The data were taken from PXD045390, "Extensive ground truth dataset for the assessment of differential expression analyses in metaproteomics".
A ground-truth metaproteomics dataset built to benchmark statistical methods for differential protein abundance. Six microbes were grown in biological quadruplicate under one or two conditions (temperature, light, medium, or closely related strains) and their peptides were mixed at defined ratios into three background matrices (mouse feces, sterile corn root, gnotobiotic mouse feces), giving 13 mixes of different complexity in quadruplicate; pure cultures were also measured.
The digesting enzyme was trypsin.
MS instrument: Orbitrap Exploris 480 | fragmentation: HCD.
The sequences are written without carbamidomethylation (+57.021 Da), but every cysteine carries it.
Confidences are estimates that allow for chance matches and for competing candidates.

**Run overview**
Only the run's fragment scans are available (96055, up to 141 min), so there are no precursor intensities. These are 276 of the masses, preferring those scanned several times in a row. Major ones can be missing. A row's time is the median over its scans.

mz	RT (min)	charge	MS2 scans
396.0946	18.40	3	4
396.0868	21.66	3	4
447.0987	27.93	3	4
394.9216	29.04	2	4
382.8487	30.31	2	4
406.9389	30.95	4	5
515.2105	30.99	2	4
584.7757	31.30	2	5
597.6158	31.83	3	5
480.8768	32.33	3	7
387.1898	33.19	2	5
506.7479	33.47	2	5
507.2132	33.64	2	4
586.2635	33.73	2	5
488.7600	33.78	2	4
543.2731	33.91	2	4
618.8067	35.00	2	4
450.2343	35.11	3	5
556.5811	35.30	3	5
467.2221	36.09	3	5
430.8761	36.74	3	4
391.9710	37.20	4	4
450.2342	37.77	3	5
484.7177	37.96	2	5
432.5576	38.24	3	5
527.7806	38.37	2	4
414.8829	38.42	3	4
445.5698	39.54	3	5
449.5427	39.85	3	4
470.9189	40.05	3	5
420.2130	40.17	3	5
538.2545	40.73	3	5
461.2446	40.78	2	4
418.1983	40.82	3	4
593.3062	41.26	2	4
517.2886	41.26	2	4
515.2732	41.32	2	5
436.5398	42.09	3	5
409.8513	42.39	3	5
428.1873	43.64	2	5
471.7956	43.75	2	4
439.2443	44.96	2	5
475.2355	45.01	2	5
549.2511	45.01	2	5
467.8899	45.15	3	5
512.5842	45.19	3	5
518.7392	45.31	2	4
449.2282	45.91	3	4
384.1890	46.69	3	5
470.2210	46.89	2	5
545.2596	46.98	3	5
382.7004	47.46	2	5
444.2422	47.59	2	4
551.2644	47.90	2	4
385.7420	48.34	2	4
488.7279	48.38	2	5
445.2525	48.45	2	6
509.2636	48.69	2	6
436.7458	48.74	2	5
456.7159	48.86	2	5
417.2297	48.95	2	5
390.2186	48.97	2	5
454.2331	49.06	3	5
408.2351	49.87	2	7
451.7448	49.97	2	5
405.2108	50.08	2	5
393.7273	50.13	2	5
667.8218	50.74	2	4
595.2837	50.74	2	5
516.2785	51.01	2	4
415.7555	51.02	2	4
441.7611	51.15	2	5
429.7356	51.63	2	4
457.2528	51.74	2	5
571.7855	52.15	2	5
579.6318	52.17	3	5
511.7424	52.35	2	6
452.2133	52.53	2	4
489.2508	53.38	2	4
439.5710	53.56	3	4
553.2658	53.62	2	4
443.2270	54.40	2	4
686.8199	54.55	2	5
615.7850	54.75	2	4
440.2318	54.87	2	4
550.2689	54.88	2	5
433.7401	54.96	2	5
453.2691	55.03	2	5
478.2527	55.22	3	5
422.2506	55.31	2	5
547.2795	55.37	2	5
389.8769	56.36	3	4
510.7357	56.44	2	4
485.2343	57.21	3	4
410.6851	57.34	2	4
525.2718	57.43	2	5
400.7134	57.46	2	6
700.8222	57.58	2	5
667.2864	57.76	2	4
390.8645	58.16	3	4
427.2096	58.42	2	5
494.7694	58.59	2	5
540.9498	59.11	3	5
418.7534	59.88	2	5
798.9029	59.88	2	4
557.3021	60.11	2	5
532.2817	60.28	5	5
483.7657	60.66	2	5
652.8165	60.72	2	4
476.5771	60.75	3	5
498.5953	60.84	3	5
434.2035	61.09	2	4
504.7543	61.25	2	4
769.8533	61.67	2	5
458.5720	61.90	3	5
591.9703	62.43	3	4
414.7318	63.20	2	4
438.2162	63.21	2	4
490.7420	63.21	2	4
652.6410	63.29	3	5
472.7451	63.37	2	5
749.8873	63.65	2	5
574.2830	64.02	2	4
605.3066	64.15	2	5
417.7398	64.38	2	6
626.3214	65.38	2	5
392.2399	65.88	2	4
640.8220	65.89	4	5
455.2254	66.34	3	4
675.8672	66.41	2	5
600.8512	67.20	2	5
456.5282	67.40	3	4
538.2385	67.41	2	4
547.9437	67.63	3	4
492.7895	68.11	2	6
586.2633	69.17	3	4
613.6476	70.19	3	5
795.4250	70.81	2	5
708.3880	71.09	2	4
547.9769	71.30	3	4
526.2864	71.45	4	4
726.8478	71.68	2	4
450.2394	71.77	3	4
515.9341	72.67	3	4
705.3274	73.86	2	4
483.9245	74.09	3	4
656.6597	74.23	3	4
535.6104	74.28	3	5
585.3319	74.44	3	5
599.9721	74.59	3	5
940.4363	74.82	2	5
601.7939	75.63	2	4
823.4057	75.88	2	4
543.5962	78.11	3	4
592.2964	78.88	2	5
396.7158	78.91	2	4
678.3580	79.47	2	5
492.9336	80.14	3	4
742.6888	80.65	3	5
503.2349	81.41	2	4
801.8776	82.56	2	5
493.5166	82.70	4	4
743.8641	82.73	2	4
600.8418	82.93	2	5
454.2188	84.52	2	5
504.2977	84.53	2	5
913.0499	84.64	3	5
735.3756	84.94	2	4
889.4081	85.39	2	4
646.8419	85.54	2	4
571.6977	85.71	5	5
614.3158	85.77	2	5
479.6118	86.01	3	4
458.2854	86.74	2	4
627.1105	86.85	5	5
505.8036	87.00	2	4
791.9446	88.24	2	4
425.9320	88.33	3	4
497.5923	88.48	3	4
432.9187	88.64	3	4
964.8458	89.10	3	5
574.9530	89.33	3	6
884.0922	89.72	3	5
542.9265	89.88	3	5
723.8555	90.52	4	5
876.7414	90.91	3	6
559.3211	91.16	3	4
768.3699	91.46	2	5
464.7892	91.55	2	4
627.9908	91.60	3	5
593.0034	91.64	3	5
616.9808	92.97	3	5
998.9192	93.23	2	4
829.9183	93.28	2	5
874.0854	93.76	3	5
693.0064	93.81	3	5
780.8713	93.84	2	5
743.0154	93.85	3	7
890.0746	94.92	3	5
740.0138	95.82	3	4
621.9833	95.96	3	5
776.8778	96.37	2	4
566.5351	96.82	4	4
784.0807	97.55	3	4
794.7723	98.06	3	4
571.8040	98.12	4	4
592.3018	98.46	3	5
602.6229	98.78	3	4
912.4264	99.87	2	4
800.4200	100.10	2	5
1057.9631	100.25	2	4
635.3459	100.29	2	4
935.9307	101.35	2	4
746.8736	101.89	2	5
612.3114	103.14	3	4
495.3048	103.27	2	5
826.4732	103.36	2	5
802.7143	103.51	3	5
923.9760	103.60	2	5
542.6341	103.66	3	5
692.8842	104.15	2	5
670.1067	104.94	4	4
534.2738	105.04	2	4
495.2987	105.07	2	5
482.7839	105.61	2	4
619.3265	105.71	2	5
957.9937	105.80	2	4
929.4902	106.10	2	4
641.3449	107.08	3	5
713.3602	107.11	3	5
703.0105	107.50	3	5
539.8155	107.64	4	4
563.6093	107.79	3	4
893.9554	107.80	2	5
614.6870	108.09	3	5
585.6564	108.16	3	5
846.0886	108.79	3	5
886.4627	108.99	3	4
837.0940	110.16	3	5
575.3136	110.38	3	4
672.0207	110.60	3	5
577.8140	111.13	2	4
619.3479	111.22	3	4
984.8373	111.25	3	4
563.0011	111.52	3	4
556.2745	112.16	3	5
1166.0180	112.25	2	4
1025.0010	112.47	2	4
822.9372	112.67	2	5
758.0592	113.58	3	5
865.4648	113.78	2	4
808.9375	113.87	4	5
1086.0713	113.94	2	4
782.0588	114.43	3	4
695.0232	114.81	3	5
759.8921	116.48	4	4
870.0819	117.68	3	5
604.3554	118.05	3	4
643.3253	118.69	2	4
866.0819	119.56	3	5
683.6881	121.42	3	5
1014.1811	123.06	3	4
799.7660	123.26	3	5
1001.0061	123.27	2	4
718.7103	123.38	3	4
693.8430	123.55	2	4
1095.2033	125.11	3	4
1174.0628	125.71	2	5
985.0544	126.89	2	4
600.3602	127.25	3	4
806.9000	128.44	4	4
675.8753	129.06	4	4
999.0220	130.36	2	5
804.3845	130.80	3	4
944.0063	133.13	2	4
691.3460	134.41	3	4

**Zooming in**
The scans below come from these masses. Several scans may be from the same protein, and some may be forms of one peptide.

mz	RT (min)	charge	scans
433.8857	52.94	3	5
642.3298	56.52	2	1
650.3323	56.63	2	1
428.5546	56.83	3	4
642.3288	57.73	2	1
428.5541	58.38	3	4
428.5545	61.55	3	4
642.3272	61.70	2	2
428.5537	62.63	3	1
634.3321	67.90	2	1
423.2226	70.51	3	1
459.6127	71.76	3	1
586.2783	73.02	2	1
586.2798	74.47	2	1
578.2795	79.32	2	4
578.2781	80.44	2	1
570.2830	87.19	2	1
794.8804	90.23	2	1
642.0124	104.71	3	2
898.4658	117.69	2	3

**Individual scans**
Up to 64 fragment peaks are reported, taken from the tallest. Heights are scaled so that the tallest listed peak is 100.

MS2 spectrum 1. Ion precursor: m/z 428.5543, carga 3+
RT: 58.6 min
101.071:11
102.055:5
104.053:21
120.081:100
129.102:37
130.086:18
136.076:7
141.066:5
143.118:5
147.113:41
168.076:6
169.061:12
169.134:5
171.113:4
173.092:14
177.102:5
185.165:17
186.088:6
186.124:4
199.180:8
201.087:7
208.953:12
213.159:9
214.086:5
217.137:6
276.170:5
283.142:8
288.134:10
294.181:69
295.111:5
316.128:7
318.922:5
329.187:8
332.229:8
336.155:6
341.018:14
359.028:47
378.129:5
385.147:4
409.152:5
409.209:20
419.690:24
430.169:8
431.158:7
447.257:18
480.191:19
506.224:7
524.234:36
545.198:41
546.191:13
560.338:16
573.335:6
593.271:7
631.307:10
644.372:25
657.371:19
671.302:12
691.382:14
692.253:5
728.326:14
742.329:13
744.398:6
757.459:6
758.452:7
Best hit: FM[Oxidation]NAIMLDGKK, probability 99%
Source protein: Small ribosomal subunit protein uS7 (rpsG, Q1MIE5, Rhizobium johnstonii)
Fragment annotation: 120.081 imm F, 147.113 y1, 129.102 y1-H2O, 104.053 imm M, 480.191 b4, 447.257 y4, 130.086 y1-NH3, 560.338 y5, 691.382 y6, 332.229 y3, 593.271 b5, 295.111 b2, 409.152 b3
Further peaks fit a co-eluting peptide: QGFDDFK (2+, m/z 428.70): 186.088 b2, 294.181 y2, 409.209 y3, 524.234 y4, 671.302 y5, 728.326 y6

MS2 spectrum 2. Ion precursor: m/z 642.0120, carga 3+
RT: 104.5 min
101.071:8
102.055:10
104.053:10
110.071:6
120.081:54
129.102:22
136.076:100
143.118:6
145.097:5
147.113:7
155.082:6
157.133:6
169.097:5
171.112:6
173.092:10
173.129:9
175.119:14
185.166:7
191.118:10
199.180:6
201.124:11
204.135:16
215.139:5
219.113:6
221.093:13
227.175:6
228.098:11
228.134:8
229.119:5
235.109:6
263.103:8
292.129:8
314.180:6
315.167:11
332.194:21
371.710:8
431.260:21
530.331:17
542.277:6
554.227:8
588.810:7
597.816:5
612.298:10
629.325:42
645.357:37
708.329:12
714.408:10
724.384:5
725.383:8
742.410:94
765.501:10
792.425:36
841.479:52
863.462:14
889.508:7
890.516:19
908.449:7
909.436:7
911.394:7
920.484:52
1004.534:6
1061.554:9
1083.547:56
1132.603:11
Best hit: KSVAENIVYGAFDVVQGK, probability 99%
Source protein: Small ribosomal subunit protein uS7 (rpsG, Q1MIE5, Rhizobium johnstonii)
Fragment annotation: 136.076 imm Y, 742.410 b7, 1083.547 y10, 120.081 imm F, 841.479 b8, 920.484 y9, 629.325 b6, 645.357 y6, 792.425 y7, 129.102 y1-H2O, 431.260 y4, 332.194 y3, 530.331 y5, 204.135 y2, 863.462 y8, 221.093 int. YG, 1132.603 b11, 315.167 b6^2, 102.055 imm E, 191.118 int. AF-CO, 612.298 b6-NH3, 1061.554 b10, 292.129 int. YGA, 263.103 int. FD, 101.071 imm Q, 371.710 b7^2, 228.134 int. NI, 725.383 b7-NH3, 147.113 y1, 219.113 int. AF, 314.180 y6-H2O^2, 171.112 int. VA, 143.118 int. VA-CO, 542.277 y10^2, 1004.534 b9, 235.109 int. FD-CO

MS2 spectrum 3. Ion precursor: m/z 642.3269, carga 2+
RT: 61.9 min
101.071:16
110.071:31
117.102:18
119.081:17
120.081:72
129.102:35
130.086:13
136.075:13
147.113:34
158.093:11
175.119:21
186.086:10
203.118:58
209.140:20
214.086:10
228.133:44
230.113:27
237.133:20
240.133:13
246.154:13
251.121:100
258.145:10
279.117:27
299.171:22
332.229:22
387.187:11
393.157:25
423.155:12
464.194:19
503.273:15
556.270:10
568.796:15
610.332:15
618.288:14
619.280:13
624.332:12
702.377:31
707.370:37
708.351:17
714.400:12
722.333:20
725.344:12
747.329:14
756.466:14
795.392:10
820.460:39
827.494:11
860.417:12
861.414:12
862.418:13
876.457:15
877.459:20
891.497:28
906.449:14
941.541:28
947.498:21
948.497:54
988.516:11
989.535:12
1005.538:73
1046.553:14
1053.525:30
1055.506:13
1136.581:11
Best hit: FMNAIM[Oxidation]LDGKK, probability 99%
Source protein: Small ribosomal subunit protein uS7 (rpsG, Q1MIE5, Rhizobium johnstonii)
Fragment annotation: 251.121 a2, 1005.538 y9, 120.081 imm F, 820.460 y7, 707.370 y6, 129.102 y1-H2O, 147.113 y1, 941.541 y9-CH4SO, 891.497 y8, 279.117 b2, 393.157 b3, 299.171 int. NAI, 332.229 y3, 464.194 b4, 568.796 y10^2, 503.273 y9^2, 610.332 parent-CH4SO^2, 756.466 y7-CH4SO, 130.086 y1-NH3, 988.516 y9-NH3, 827.494 y8-CH4SO, 1136.581 y10

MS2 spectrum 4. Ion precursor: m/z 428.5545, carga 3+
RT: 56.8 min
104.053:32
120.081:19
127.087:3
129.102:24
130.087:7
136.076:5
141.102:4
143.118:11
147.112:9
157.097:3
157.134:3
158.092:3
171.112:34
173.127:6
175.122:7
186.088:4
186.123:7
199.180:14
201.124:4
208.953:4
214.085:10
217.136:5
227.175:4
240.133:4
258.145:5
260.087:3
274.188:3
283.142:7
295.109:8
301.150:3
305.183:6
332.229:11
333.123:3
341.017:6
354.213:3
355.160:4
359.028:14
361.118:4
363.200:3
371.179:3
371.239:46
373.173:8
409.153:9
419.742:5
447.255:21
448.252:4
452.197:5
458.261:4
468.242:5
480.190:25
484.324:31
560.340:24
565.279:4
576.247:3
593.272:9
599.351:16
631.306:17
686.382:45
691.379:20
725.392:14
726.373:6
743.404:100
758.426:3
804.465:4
Same precursor as scan 1, but 2 min earlier. Recurring here: scan 1's b3, b4, b5, y1, y3, y4, y5 and y6.
Best hit: FM[Oxidation]NAIMLDGKK, probability 99%
Source protein: Small ribosomal subunit protein uS7 (rpsG, Q1MIE5, Rhizobium johnstonii)
Fragment annotation: 104.053 imm M, 480.190 b4, 129.102 y1-H2O, 560.340 y5, 447.255 y4, 691.379 y6, 120.081 imm F, 332.229 y3, 409.153 b3, 147.112 y1, 593.272 b5, 295.109 b2, 130.087 y1-NH3, 452.197 a4, 804.465 y7, 565.279 a5, 576.247 b5-NH3, 301.150 int. DGK, 333.123 int. M[Oxidation]NA

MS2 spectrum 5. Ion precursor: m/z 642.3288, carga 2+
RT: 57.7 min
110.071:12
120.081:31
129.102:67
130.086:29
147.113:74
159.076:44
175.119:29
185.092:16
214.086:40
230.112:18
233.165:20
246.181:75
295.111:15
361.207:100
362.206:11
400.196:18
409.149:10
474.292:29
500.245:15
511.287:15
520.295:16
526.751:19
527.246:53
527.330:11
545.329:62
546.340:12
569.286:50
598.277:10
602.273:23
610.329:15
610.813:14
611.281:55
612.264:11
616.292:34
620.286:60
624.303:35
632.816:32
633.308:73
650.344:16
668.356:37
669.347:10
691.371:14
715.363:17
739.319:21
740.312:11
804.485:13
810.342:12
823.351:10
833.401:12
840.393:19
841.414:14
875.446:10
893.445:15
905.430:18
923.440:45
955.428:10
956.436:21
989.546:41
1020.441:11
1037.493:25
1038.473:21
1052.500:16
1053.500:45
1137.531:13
Same neutral mass as scan 4, in a different charge state. Recurring here: that scan's b2, b3, y1 and y6.
Best hit: FM[Oxidation]NAIMLDGKK, probability 90%
Source protein: Small ribosomal subunit protein uS7 (rpsG, Q1MIE5, Rhizobium johnstonii)
Fragment annotation: 147.113 y1, 129.102 y1-H2O, 569.286 b10^2, 989.546 y9, 120.081 imm F, 130.086 y1-NH3, 610.329 parent-CH4SO^2, 295.111 b2, 691.371 y6, 1137.531 b10, 409.149 b3

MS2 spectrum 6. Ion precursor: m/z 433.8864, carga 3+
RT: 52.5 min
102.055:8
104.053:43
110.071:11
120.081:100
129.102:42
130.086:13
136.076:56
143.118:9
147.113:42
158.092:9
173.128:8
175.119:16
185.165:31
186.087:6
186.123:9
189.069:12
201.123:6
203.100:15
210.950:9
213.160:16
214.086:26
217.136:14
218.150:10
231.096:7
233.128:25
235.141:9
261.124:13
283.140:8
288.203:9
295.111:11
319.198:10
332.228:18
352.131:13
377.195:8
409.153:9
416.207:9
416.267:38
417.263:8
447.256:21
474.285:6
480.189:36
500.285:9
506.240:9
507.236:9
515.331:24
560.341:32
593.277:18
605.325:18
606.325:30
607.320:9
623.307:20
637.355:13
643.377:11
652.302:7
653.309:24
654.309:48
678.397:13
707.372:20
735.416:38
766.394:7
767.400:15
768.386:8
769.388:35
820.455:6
Relative to scan 5, this peptide measures about 15.99 Da heavier. Recurring here: scan 5's b2, b3 and y1. Moved by the same mass: that scan's y6 to 707.372.
Best hit: FM[Oxidation]NAIM[Oxidation]LDGKK, probability 99%
Source protein: Small ribosomal subunit protein uS7 (rpsG, Q1MIE5, Rhizobium johnstonii)
Fragment annotation: 120.081 imm F, 104.053 imm M, 129.102 y1-H2O, 147.113 y1, 480.189 b4, 560.341 y5, 447.256 y4, 707.372 y6, 332.228 y3, 593.277 b5, 130.086 y1-NH3, 643.377 y6-CH4SO, 295.111 b2, 409.153 b3, 820.455 y7

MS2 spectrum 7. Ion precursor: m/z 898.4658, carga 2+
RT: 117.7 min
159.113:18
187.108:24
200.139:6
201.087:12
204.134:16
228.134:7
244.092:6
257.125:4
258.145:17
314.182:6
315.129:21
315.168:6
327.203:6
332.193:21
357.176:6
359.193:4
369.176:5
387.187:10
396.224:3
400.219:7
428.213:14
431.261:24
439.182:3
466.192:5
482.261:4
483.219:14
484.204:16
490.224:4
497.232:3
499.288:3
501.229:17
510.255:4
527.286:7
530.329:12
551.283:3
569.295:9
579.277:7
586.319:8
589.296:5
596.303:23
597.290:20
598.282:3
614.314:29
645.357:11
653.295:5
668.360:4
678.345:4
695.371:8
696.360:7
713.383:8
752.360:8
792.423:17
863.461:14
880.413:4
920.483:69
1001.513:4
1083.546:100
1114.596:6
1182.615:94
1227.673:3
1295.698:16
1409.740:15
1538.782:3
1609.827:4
Against scan 2, this peptide measures about 128.10 Da lighter. Recurring here: that scan's y3, y4, y5, y6, y7, y8, y9 and y10. Shifted by that mass: that scan's b6 to 501.229 (b5 here), b7 to 614.314 (b6 here), b8 to 713.383 (b7 here).
Best hit: SVAENIVYGAFDVVQGK, probability 99%
Source protein: Small ribosomal subunit protein uS7 (rpsG, Q1MIE5, Rhizobium johnstonii)
Fragment annotation: 1083.546 y10, 1182.615 y11, 920.483 y9, 614.314 b6, 431.261 y4, 187.108 b2, 596.303 b6-H2O, 332.193 y3, 315.129 int. AEN, 597.290 b6-NH3, 159.113 a2, 258.145 b3, 792.423 y7, 501.229 b5, 204.134 y2, 1295.698 y12, 484.204 b5-NH3, 1409.740 y13, 428.213 int. AENI, 483.219 b5-H2O, 863.461 y8, 201.087 int. AE, 530.329 y5, 645.357 y6, 387.187 b4, 695.371 b7-H2O, 586.319 a6, 713.383 b7, 696.360 b7-NH3, 228.134 int. NI, 314.182 y3-H2O, 315.168 y3-NH3, 327.203 int. NIV, 244.092 int. EN, 200.139 int. NI-CO, 357.176 int. ENI, 369.176 b4-H2O, 1609.827 y15, 359.193 a4, 1538.782 y14

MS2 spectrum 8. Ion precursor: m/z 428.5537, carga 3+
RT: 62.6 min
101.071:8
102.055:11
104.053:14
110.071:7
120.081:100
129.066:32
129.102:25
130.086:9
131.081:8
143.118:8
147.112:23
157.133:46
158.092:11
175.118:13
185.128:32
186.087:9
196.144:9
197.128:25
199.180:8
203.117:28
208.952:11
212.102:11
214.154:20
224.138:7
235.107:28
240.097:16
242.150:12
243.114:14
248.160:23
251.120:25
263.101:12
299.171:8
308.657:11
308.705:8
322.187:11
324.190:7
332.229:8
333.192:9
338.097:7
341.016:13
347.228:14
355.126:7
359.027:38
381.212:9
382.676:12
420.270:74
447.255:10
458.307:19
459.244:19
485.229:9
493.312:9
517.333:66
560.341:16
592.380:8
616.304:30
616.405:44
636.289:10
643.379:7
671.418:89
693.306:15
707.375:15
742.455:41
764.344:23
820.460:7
The same neutral mass as scan 3, at another charge. The peaks in common include that scan's y1, y3, y6 and y7.
Best hit: FMNAIM[Oxidation]LDGKK, probability 99%
Source protein: Small ribosomal subunit protein uS7 (rpsG, Q1MIE5, Rhizobium johnstonii)
Fragment annotation: 120.081 imm F, 129.102 y1-H2O, 251.120 a2, 147.112 y1, 560.341 y5, 707.375 y6, 104.053 imm M, 447.255 y4, 130.086 y1-NH3, 332.229 y3, 643.379 y6-CH4SO, 820.460 y7
Further peaks fit a co-eluting peptide: LAGGVAVIR (2+, m/z 428.27): 175.118 y1, 185.128 b2, 242.150 b3, 299.171 b4, 458.307 y4, 671.418 y7, 742.455 y8

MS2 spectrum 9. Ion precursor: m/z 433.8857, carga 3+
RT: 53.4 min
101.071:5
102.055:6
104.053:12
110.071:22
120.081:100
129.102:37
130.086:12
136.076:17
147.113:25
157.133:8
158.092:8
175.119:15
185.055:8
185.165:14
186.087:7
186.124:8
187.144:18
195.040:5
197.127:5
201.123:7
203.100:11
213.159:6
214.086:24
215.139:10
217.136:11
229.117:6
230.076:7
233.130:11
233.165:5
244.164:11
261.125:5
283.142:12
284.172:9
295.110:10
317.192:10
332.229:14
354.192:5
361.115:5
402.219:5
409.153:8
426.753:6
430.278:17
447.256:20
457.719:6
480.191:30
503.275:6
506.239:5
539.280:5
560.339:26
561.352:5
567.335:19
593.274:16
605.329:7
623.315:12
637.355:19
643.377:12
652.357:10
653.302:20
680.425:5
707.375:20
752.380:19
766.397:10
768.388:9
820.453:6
Same precursor as scan 6. The peaks in common include that scan's b4, b5, y1, y3, y4, y5, y6 and y7.
Best hit: FM[Oxidation]NAIM[Oxidation]LDGKK, probability 99%
Source protein: Small ribosomal subunit protein uS7 (rpsG, Q1MIE5, Rhizobium johnstonii)
Fragment annotation: 120.081 imm F, 129.102 y1-H2O, 480.191 b4, 560.339 y5, 147.113 y1, 707.375 y6, 447.256 y4, 593.274 b5, 332.229 y3, 104.053 imm M, 643.377 y6-CH4SO, 130.086 y1-NH3, 295.110 b2, 409.153 b3, 820.453 y7, 503.275 y9^2, 354.192 y6^2, 402.219 y7-NH3^2

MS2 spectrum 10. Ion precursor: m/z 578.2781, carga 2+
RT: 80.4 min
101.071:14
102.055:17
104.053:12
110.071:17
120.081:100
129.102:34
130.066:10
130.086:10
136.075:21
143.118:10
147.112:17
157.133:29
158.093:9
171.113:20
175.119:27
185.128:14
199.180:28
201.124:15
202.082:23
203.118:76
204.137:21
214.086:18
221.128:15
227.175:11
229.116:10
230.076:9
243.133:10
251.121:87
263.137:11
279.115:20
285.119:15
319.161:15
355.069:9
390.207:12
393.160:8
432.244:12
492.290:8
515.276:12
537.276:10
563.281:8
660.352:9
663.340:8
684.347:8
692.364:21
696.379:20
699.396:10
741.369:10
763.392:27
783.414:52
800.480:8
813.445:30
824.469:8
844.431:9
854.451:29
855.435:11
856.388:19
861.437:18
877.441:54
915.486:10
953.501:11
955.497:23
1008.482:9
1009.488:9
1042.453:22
Relative to scan 3, this peptide measures about 128.10 Da lighter. The peaks in common include scan 3's b2, b3 and y1. Moved by the same mass: scan 3's y3 to 204.137 (y2 here), y7 to 692.364 (y6 here), y8 to 763.392 (y7 here), y9 to 877.441 (y8 here), y10 to 1008.482 (y9 here).
Best hit: FMNAIM[Oxidation]LDGK, probability 99%
Source protein: Small ribosomal subunit protein uS7 (rpsG, Q1MIE5, Rhizobium johnstonii)
Fragment annotation: 120.081 imm F, 251.121 a2, 877.441 y8, 129.102 y1-H2O, 813.445 y8-CH4SO, 763.392 y7, 204.137 y2, 692.364 y6, 279.115 b2, 147.112 y1, 319.161 y3, 104.053 imm M, 432.244 y4, 130.086 y1-NH3, 1009.488 y9+i, 1008.482 y9, 393.160 b3
Further peaks fit a co-eluting peptide: SNTASGFGFLR (2+, m/z 578.79): 175.119 y1, 202.082 b2, 492.290 y4, 696.379 y6, 783.414 y7, 854.451 y8, 955.497 y9

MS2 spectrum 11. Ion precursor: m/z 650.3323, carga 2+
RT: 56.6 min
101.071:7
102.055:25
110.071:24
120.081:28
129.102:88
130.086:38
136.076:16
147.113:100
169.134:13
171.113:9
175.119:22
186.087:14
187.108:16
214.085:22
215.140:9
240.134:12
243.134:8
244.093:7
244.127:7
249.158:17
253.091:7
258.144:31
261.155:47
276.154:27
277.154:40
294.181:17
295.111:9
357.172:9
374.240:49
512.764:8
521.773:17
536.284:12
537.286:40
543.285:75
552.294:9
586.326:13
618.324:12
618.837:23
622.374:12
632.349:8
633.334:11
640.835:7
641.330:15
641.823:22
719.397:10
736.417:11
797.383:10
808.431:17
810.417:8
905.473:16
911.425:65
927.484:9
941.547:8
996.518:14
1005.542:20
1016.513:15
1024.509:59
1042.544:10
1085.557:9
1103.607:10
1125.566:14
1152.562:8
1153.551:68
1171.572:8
Best hit: FM[Oxidation]NAIM[Oxidation]LDGKK, probability 35%; else PNPRPADYIEK, probability 10%
More than one sequence is compatible with the scan.
Source protein: Small ribosomal subunit protein uS7 (rpsG, Q1MIE5, Rhizobium johnstonii), if the peptide is right
Fragment annotation, taking the likeliest candidate: 147.113 y1, 129.102 y1-H2O, 1153.551 b10, 130.086 y1-NH3, 120.081 imm F, 641.823 parent-NH3^2, 1005.542 y9, 641.330 parent-H2O^2, 618.324 parent-CH4SO^2, 295.111 b2, 941.547 y9-CH4SO, 1152.562 y10

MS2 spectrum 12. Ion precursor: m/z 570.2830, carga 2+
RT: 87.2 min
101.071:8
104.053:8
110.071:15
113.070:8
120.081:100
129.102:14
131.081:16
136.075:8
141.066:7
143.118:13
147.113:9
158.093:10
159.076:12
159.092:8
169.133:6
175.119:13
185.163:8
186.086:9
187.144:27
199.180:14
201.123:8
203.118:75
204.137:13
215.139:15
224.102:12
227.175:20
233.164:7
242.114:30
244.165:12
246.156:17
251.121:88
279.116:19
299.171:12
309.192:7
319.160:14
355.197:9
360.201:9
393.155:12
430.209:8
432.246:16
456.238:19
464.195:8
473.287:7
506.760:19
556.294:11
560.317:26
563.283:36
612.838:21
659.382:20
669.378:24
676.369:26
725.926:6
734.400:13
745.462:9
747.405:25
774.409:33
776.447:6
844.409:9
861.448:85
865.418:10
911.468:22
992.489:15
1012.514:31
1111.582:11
Relative to scan 10, the neutral mass is about 15.99 Da lighter. Recurring here: scan 10's b2, b3, y1, y3 and y4. Moved by the same mass: that scan's y6 to 676.369, y7 to 747.405, y8 to 861.448, y9 to 992.489.
Best hit: FMNAIMLDGK, probability 99%
Source protein: Small ribosomal subunit protein uS7 (rpsG, Q1MIE5, Rhizobium johnstonii)
Fragment annotation: 120.081 imm F, 251.121 a2, 861.448 y8, 563.283 y5, 676.369 y6, 747.405 y7, 279.116 b2, 432.246 y4, 992.489 y9, 319.160 y3, 129.102 y1-H2O, 299.171 int. NAI, 393.155 b3, 158.093 int. NA-CO, 147.113 y1, 186.086 int. NA, 104.053 imm M, 464.195 b4, 430.209 int. MNAI
Further peaks fit a co-eluting peptide: GTTLLLVTHDVSLANR (3+, m/z 570.66): 159.076 b2, 175.119 y1, 360.201 y3, 560.317 y5, 659.382 y6, 774.409 y7, 911.468 y8, 1012.514 y9, 1111.582 y10

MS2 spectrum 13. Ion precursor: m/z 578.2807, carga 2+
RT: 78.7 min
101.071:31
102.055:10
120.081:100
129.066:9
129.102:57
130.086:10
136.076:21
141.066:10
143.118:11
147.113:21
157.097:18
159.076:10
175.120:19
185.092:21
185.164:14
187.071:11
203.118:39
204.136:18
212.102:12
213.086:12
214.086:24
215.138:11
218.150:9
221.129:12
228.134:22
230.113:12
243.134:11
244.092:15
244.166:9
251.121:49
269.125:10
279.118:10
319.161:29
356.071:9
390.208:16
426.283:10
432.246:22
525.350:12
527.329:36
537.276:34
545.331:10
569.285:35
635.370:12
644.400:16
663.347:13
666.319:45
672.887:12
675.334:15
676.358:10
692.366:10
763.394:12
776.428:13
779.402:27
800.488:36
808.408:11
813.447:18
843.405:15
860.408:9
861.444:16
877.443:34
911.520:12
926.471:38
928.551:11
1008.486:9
Same precursor as scan 10, but 2 min earlier. Shared peaks include that scan's y1, y2, y3, y4, y6, y7, y8 and y9.
Best hit: FMNAIM[Oxidation]LDGK, probability 99%
Source protein: Small ribosomal subunit protein uS7 (rpsG, Q1MIE5, Rhizobium johnstonii)
Fragment annotation: 120.081 imm F, 129.102 y1-H2O, 251.121 a2, 569.285 parent-H2O^2, 877.443 y8, 319.161 y3, 432.246 y4, 147.113 y1, 204.136 y2, 813.447 y8-CH4SO, 675.334 y6-NH3, 763.394 y7, 130.086 y1-NH3, 279.118 b2, 692.366 y6, 1008.486 y9, 860.408 y8-NH3
Further peaks fit a co-eluting peptide: QTFLEFSQR (2+, m/z 578.30): 175.120 y1, 230.113 b2, 390.208 y3, 537.276 y4, 666.319 y5, 779.402 y6, 926.471 y7

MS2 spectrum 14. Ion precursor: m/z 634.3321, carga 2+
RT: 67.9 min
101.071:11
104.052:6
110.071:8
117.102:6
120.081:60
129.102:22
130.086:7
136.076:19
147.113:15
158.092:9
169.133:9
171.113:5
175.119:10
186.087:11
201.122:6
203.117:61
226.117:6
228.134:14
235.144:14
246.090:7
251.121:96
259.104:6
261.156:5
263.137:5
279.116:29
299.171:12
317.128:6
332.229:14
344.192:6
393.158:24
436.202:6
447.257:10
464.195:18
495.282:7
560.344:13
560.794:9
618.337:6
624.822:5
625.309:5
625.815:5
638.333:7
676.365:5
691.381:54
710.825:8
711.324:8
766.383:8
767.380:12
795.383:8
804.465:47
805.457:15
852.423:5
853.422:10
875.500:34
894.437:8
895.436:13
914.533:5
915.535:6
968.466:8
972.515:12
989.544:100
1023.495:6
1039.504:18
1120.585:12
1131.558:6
Against scan 3, this peptide measures about 15.99 Da lighter. Shared peaks include scan 3's b2, b3, b4, y1 and y3. Shifted by that mass: scan 3's y6 to 691.381, y7 to 804.465, y8 to 875.500, y9 to 989.544, y10 to 1120.585.
Best hit: FMNAIMLDGKK, probability 99%
Source protein: Small ribosomal subunit protein uS7 (rpsG, Q1MIE5, Rhizobium johnstonii)
Fragment annotation: 989.544 y9, 251.121 a2, 120.081 imm F, 691.381 y6, 804.465 y7, 875.500 y8, 279.116 b2, 393.158 b3, 129.102 y1-H2O, 464.195 b4, 147.113 y1, 332.229 y3, 560.344 y5, 972.515 y9-NH3, 1120.585 y10, 299.171 int. NAI, 186.087 int. NA, 447.257 y4, 560.794 y10^2, 158.092 int. NA-CO, 246.090 int. MN, 130.086 y1-NH3, 317.128 int. MNA, 104.052 imm M, 436.202 a4, 625.815 parent-NH3^2

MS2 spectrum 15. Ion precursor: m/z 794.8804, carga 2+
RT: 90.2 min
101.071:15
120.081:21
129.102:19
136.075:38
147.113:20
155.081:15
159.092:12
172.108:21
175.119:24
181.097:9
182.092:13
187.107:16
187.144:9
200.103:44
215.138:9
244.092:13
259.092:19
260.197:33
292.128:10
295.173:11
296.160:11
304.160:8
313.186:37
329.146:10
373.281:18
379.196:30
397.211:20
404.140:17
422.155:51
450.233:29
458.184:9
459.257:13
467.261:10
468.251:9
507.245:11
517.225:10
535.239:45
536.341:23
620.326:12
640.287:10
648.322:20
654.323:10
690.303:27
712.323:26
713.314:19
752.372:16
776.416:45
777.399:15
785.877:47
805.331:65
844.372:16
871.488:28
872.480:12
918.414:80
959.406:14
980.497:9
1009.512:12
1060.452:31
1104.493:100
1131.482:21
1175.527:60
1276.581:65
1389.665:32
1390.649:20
Best hit: QALTAWIDQEEER, probability 99%
Source protein: Ribbon-helix-helix protein CopG domain-containing protein (pRL120675, Q1M3E1, Rhizobium johnstonii)
Fragment annotation: 1104.493 y8, 918.414 y7, 805.331 y6, 1276.581 y10, 1175.527 y9, 785.877 parent-H2O^2, 200.103 b2, 313.186 b3, 1389.665 y11, 690.303 y5, 175.119 y1, 172.108 a2, 397.211 b4-NH3, 259.092 int. EE, 101.071 a1, 244.092 int. DQ, 182.092 b2-H2O, 1009.512 b9-H2O, 159.092 imm W, 296.160 b3-NH3, 295.173 b3-H2O, 467.261 b5-H2O, 654.323 b6-NH3, 187.144 int. LT-CO, 215.138 int. LT, 304.160 y2

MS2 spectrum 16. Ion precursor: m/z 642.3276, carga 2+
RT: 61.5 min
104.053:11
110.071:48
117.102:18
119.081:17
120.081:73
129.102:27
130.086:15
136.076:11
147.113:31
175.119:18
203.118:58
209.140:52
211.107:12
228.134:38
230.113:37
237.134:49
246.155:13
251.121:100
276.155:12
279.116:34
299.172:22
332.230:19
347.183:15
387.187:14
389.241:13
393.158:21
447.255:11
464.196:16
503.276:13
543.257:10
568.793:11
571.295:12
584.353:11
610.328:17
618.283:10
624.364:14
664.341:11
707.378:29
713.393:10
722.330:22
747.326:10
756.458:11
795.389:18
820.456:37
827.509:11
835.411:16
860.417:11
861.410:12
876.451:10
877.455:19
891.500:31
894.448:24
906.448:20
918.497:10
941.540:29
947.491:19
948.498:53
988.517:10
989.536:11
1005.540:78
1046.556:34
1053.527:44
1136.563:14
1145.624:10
The same neutral mass as scan 1, in a different charge state, but 3 min later. A modification may sit on another residue here, which would move the fragments between the two sites. The peaks in common include scan 1's y1, y3 and y4.
Best hit: FMNAIM[Oxidation]LDGKK, probability 99%
Source protein: Small ribosomal subunit protein uS7 (rpsG, Q1MIE5, Rhizobium johnstonii)
Fragment annotation: 251.121 a2, 1005.540 y9, 120.081 imm F, 820.456 y7, 279.116 b2, 147.113 y1, 891.500 y8, 707.378 y6, 941.540 y9-CH4SO, 129.102 y1-H2O, 299.172 int. NAI, 393.158 b3, 332.230 y3, 610.328 parent-CH4SO^2, 464.196 b4, 130.086 y1-NH3, 1136.563 y10, 503.276 y9^2, 568.793 y10^2, 756.458 y7-CH4SO, 104.053 imm M, 447.255 y4, 988.517 y9-NH3
Further peaks fit a co-eluting peptide: HVQVAEMVIEK (2+, m/z 641.85): 237.134 b2, 276.155 y2, 389.241 y3, 664.341 b6, 894.448 b8, 918.497 y8, 1046.556 y9, 1145.624 y10

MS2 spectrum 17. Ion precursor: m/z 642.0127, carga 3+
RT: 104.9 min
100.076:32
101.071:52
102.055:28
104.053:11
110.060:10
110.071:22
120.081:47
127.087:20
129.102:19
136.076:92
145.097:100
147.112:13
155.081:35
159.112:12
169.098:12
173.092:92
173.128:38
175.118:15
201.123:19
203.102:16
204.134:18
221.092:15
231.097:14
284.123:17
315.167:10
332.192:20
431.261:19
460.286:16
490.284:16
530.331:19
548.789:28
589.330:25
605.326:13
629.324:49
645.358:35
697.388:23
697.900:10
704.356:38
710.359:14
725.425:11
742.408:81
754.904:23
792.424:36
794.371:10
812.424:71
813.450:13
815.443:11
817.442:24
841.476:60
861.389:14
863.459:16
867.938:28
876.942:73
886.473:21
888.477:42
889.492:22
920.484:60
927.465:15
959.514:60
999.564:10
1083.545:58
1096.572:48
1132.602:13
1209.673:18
Same precursor as scan 2 and at about the same time. The peaks in common include that scan's y3, y4, y5, y6, y7, y8, y9 and y10.
Best hit: KSVAENIVYGAFDVVQGK, probability 99%
Source protein: Small ribosomal subunit protein uS7 (rpsG, Q1MIE5, Rhizobium johnstonii)
Fragment annotation: 136.076 imm Y, 742.408 b7, 841.476 b8, 920.484 y9, 1083.545 y10, 101.071 imm Q, 629.324 b6, 120.081 imm F, 792.424 y7, 645.358 y6, 102.055 imm E, 332.192 y3, 431.261 y4, 530.331 y5, 129.102 y1-H2O, 204.134 y2, 863.459 y8, 1132.602 b11, 147.112 y1, 315.167 b6^2
Further peaks fit a co-eluting peptide: ATEDDALLHAAIDEAITR (3+, m/z 642.32): 173.092 b2, 175.118 y1, 460.286 y4, 589.330 y5, 704.356 y6, 817.442 y7, 888.477 y8, 959.514 y9, 1096.572 y10

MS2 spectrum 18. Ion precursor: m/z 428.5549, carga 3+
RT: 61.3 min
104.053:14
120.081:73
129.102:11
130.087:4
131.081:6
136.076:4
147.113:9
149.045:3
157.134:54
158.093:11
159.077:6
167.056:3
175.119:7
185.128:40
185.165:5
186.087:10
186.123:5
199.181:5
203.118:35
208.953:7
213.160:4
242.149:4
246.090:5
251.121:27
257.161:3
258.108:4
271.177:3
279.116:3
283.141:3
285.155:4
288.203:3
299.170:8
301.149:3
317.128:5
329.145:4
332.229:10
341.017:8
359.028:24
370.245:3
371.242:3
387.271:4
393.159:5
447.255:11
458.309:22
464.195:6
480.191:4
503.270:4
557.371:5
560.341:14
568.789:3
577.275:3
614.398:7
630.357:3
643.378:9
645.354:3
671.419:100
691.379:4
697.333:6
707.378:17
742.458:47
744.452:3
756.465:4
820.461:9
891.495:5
Same precursor as scan 4, but 4 min later. A modification may sit on another residue here, which would move the fragments between the two sites. Shared peaks include that scan's y1, y3, y4 and y5.
Best hit: FMNAIM[Oxidation]LDGKK, probability 99%
Source protein: Small ribosomal subunit protein uS7 (rpsG, Q1MIE5, Rhizobium johnstonii)
Fragment annotation: 120.081 imm F, 251.121 a2, 707.378 y6, 560.341 y5, 104.053 imm M, 129.102 y1-H2O, 447.255 y4, 332.229 y3, 147.113 y1, 643.378 y6-CH4SO, 820.461 y7, 464.195 b4, 393.159 b3, 317.128 int. MNA, 891.495 y8, 503.270 y9^2, 756.465 y7-CH4SO, 130.087 y1-NH3, 301.149 int. DGK, 279.116 b2, 577.275 b5, 568.789 y10^2
Further peaks fit a co-eluting peptide: LAGGVAVIR (2+, m/z 428.27): 175.119 y1, 185.128 b2, 242.149 b3, 288.203 y2, 299.170 b4, 387.271 y3, 458.309 y4, 614.398 y6, 671.419 y7, 742.458 y8

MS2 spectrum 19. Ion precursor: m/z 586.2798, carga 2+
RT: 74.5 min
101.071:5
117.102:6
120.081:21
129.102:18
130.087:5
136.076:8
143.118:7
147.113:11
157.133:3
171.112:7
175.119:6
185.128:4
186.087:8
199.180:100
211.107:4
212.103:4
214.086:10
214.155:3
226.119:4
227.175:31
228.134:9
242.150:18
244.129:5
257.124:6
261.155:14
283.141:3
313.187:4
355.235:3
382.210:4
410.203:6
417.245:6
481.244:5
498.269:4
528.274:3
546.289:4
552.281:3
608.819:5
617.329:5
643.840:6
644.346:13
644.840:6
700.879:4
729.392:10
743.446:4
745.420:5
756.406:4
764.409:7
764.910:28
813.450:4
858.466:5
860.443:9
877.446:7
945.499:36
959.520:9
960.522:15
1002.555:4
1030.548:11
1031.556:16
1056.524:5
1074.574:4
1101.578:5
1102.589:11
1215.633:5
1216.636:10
Best hit: FM[Oxidation]NAIM[Oxidation]LDGK, probability 60%
Source protein: Small ribosomal subunit protein uS7 (rpsG, Q1MIE5, Rhizobium johnstonii), if the peptide is right
Fragment annotation: 120.081 imm F, 129.102 y1-H2O, 147.113 y1, 877.446 y8, 130.087 y1-NH3, 813.450 y8-CH4SO, 382.210 y7^2
Further peaks fit a co-eluting peptide: LIAGIANAAVDKAEGVNK (3+, m/z 585.33): 227.175 b2, 261.155 y2, 355.235 b4, 417.245 y4, 546.289 y5, 617.329 y6, 745.420 y7, 860.443 y8, 959.520 y9, 1030.548 y10, 1215.633 y12

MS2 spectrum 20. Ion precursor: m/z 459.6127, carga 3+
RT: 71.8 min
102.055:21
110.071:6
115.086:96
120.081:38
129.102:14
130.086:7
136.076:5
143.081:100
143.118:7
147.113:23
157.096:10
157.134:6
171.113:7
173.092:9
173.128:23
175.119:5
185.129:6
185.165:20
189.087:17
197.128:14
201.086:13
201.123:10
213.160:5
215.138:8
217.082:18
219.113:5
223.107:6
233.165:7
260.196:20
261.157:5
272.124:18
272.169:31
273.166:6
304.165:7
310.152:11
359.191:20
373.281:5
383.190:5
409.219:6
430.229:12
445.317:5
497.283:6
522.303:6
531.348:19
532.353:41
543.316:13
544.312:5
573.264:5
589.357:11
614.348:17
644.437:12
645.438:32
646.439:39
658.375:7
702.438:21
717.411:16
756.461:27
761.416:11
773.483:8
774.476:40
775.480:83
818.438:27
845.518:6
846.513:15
Best hit: VLTAHVPLSLAQK, probability 90%
Source protein: Ribbon-helix-helix protein CopG domain-containing protein (pRL120675, Q1M3E1, Rhizobium johnstonii)
Fragment annotation: 756.461 y7, 147.113 y1, 185.165 a2, 129.102 y1-H2O, 130.086 y1-NH3, 110.071 imm H, 522.303 b5, 213.160 b2
Further peaks fit a co-eluting peptide: VGFALAPDK (2+, m/z 459.26): 157.096 b2, 304.165 b3, 359.191 y3, 430.229 y4, 543.316 y5, 614.348 y6, 761.416 y7, 818.438 y8

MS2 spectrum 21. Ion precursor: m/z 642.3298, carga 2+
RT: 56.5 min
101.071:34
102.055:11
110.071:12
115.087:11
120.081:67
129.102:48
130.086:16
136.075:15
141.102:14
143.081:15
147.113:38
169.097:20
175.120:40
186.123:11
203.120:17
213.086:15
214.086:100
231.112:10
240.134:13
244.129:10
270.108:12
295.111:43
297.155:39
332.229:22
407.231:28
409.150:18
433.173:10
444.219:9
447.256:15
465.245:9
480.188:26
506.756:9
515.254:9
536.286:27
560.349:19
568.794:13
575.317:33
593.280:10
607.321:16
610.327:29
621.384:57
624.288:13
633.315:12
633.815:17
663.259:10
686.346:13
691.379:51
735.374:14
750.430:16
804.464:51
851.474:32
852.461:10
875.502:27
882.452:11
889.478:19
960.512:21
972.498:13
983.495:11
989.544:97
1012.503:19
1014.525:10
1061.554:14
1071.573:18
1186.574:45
Same precursor as scan 5. Shared peaks include that scan's b2, b3, y1, y6 and y9.
Best hit: FM[Oxidation]NAIMLDGKK, probability 99%
Source protein: Small ribosomal subunit protein uS7 (rpsG, Q1MIE5, Rhizobium johnstonii)
Fragment annotation: 989.544 y9, 120.081 imm F, 804.464 y7, 691.379 y6, 129.102 y1-H2O, 295.111 b2, 147.113 y1, 610.327 parent-CH4SO^2, 875.502 y8, 480.188 b4, 332.229 y3, 409.150 b3, 633.815 parent-NH3^2, 130.086 y1-NH3, 447.256 y4, 568.794 y10^2, 231.112 b2-CH4SO, 593.280 b5

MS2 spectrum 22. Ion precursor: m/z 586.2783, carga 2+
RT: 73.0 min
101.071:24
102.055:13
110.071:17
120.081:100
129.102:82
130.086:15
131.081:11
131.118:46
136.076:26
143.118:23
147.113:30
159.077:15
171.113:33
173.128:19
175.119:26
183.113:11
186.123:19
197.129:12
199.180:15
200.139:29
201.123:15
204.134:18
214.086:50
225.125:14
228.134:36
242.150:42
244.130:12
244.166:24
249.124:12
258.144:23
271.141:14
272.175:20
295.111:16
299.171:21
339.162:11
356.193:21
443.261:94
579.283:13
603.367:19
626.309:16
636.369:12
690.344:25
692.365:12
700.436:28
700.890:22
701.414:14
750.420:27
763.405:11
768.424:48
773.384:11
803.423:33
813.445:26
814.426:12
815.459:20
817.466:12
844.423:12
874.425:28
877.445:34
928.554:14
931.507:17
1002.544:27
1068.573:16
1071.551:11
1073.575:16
Relative to scan 13, the neutral mass is about 16.00 Da heavier. Recurring here: scan 13's y1, y2, y6, y7 and y8. Moved by the same mass: that scan's b2 to 295.111.
Best hit: FM[Oxidation]NAIM[Oxidation]LDGK, probability 99%
Source protein: Small ribosomal subunit protein uS7 (rpsG, Q1MIE5, Rhizobium johnstonii)
Fragment annotation: 120.081 imm F, 129.102 y1-H2O, 877.445 y8, 147.113 y1, 813.445 y8-CH4SO, 186.123 y2-H2O, 204.134 y2, 295.111 b2, 130.086 y1-NH3, 579.283 y5, 692.365 y6, 763.405 y7
Further peaks fit a co-eluting peptide: IQNLAFDGKPIDPAQK (3+, m/z 585.65): 242.150 b2, 356.193 b3, 443.261 y4, 768.424 y7, 1068.573 y10

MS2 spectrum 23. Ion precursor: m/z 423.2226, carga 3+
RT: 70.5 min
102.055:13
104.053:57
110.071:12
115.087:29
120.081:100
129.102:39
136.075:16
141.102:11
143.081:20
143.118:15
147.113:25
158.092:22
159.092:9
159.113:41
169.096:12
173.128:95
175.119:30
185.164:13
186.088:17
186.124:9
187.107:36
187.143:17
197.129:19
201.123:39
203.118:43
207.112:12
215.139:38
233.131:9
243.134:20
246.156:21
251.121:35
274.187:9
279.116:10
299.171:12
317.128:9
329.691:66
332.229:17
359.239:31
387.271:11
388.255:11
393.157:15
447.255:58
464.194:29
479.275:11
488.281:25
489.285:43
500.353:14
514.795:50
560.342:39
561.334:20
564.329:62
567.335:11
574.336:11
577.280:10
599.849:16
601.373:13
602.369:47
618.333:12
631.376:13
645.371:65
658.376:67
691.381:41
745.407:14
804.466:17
The same neutral mass as scan 14, at another charge, but 3 min later. Shared peaks include that scan's b3, b4, y1, y3, y4, y5, y6 and y7.
Best hit: FMNAIMLDGKK, probability 99%
Source protein: Small ribosomal subunit protein uS7 (rpsG, Q1MIE5, Rhizobium johnstonii)
Fragment annotation: 120.081 imm F, 447.255 y4, 104.053 imm M, 691.381 y6, 560.342 y5, 129.102 y1-H2O, 251.121 a2, 464.194 b4, 147.113 y1, 804.466 y7, 332.229 y3, 393.157 b3, 299.171 int. NAI, 279.116 b2, 577.280 b5, 317.128 int. MNA

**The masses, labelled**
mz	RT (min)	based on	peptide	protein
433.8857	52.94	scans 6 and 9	FM[Oxidation]NAIM[Oxidation]LDGKK	rpsG
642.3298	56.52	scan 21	FM[Oxidation]NAIMLDGKK	rpsG
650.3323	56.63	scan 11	FM[Oxidation]NAIM[Oxidation]LDGKK (only a guess)	rpsG, if the peptide is right
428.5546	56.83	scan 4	FM[Oxidation]NAIMLDGKK	rpsG
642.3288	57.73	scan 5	FM[Oxidation]NAIMLDGKK	rpsG
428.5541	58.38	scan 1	FM[Oxidation]NAIMLDGKK	rpsG
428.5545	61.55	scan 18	FMNAIM[Oxidation]LDGKK	rpsG
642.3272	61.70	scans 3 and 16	FMNAIM[Oxidation]LDGKK	rpsG
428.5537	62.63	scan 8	FMNAIM[Oxidation]LDGKK	rpsG
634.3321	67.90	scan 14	FMNAIMLDGKK	rpsG
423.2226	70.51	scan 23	FMNAIMLDGKK	rpsG
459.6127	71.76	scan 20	VLTAHVPLSLAQK	Ribbon-helix-helix protein CopG domain-containing protein (Q1M3E1)
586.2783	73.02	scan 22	FM[Oxidation]NAIM[Oxidation]LDGK	rpsG
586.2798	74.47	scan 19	FM[Oxidation]NAIM[Oxidation]LDGK (uncertain)	rpsG, if the peptide is right
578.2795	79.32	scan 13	FMNAIM[Oxidation]LDGK	rpsG
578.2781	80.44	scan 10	FMNAIM[Oxidation]LDGK	rpsG
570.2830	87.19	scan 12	FMNAIMLDGK	rpsG
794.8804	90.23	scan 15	QALTAWIDQEEER	Ribbon-helix-helix protein CopG domain-containing protein (Q1M3E1)
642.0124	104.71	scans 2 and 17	KSVAENIVYGAFDVVQGK	rpsG
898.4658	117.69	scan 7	SVAENIVYGAFDVVQGK	rpsG

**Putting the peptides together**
- Scans 1, 2, 3, 4, 5, 6, 7, 8, 9, 10, 12, 13, 14, 16, 17, 18, 21, 22 and 23: 4 peptides of Small ribosomal subunit protein uS7 (rpsG, Q1MIE5, Rhizobium johnstonii). These scans cover residues 26-53 of its 156 residues. Scans 11 and 19 may belong here too.
- Scans 15 and 20: 2 peptides of Ribbon-helix-helix protein CopG domain-containing protein (pRL120675, Q1M3E1, Rhizobium johnstonii). These scans cover residues 12-24 and 42-54 of its 93 residues.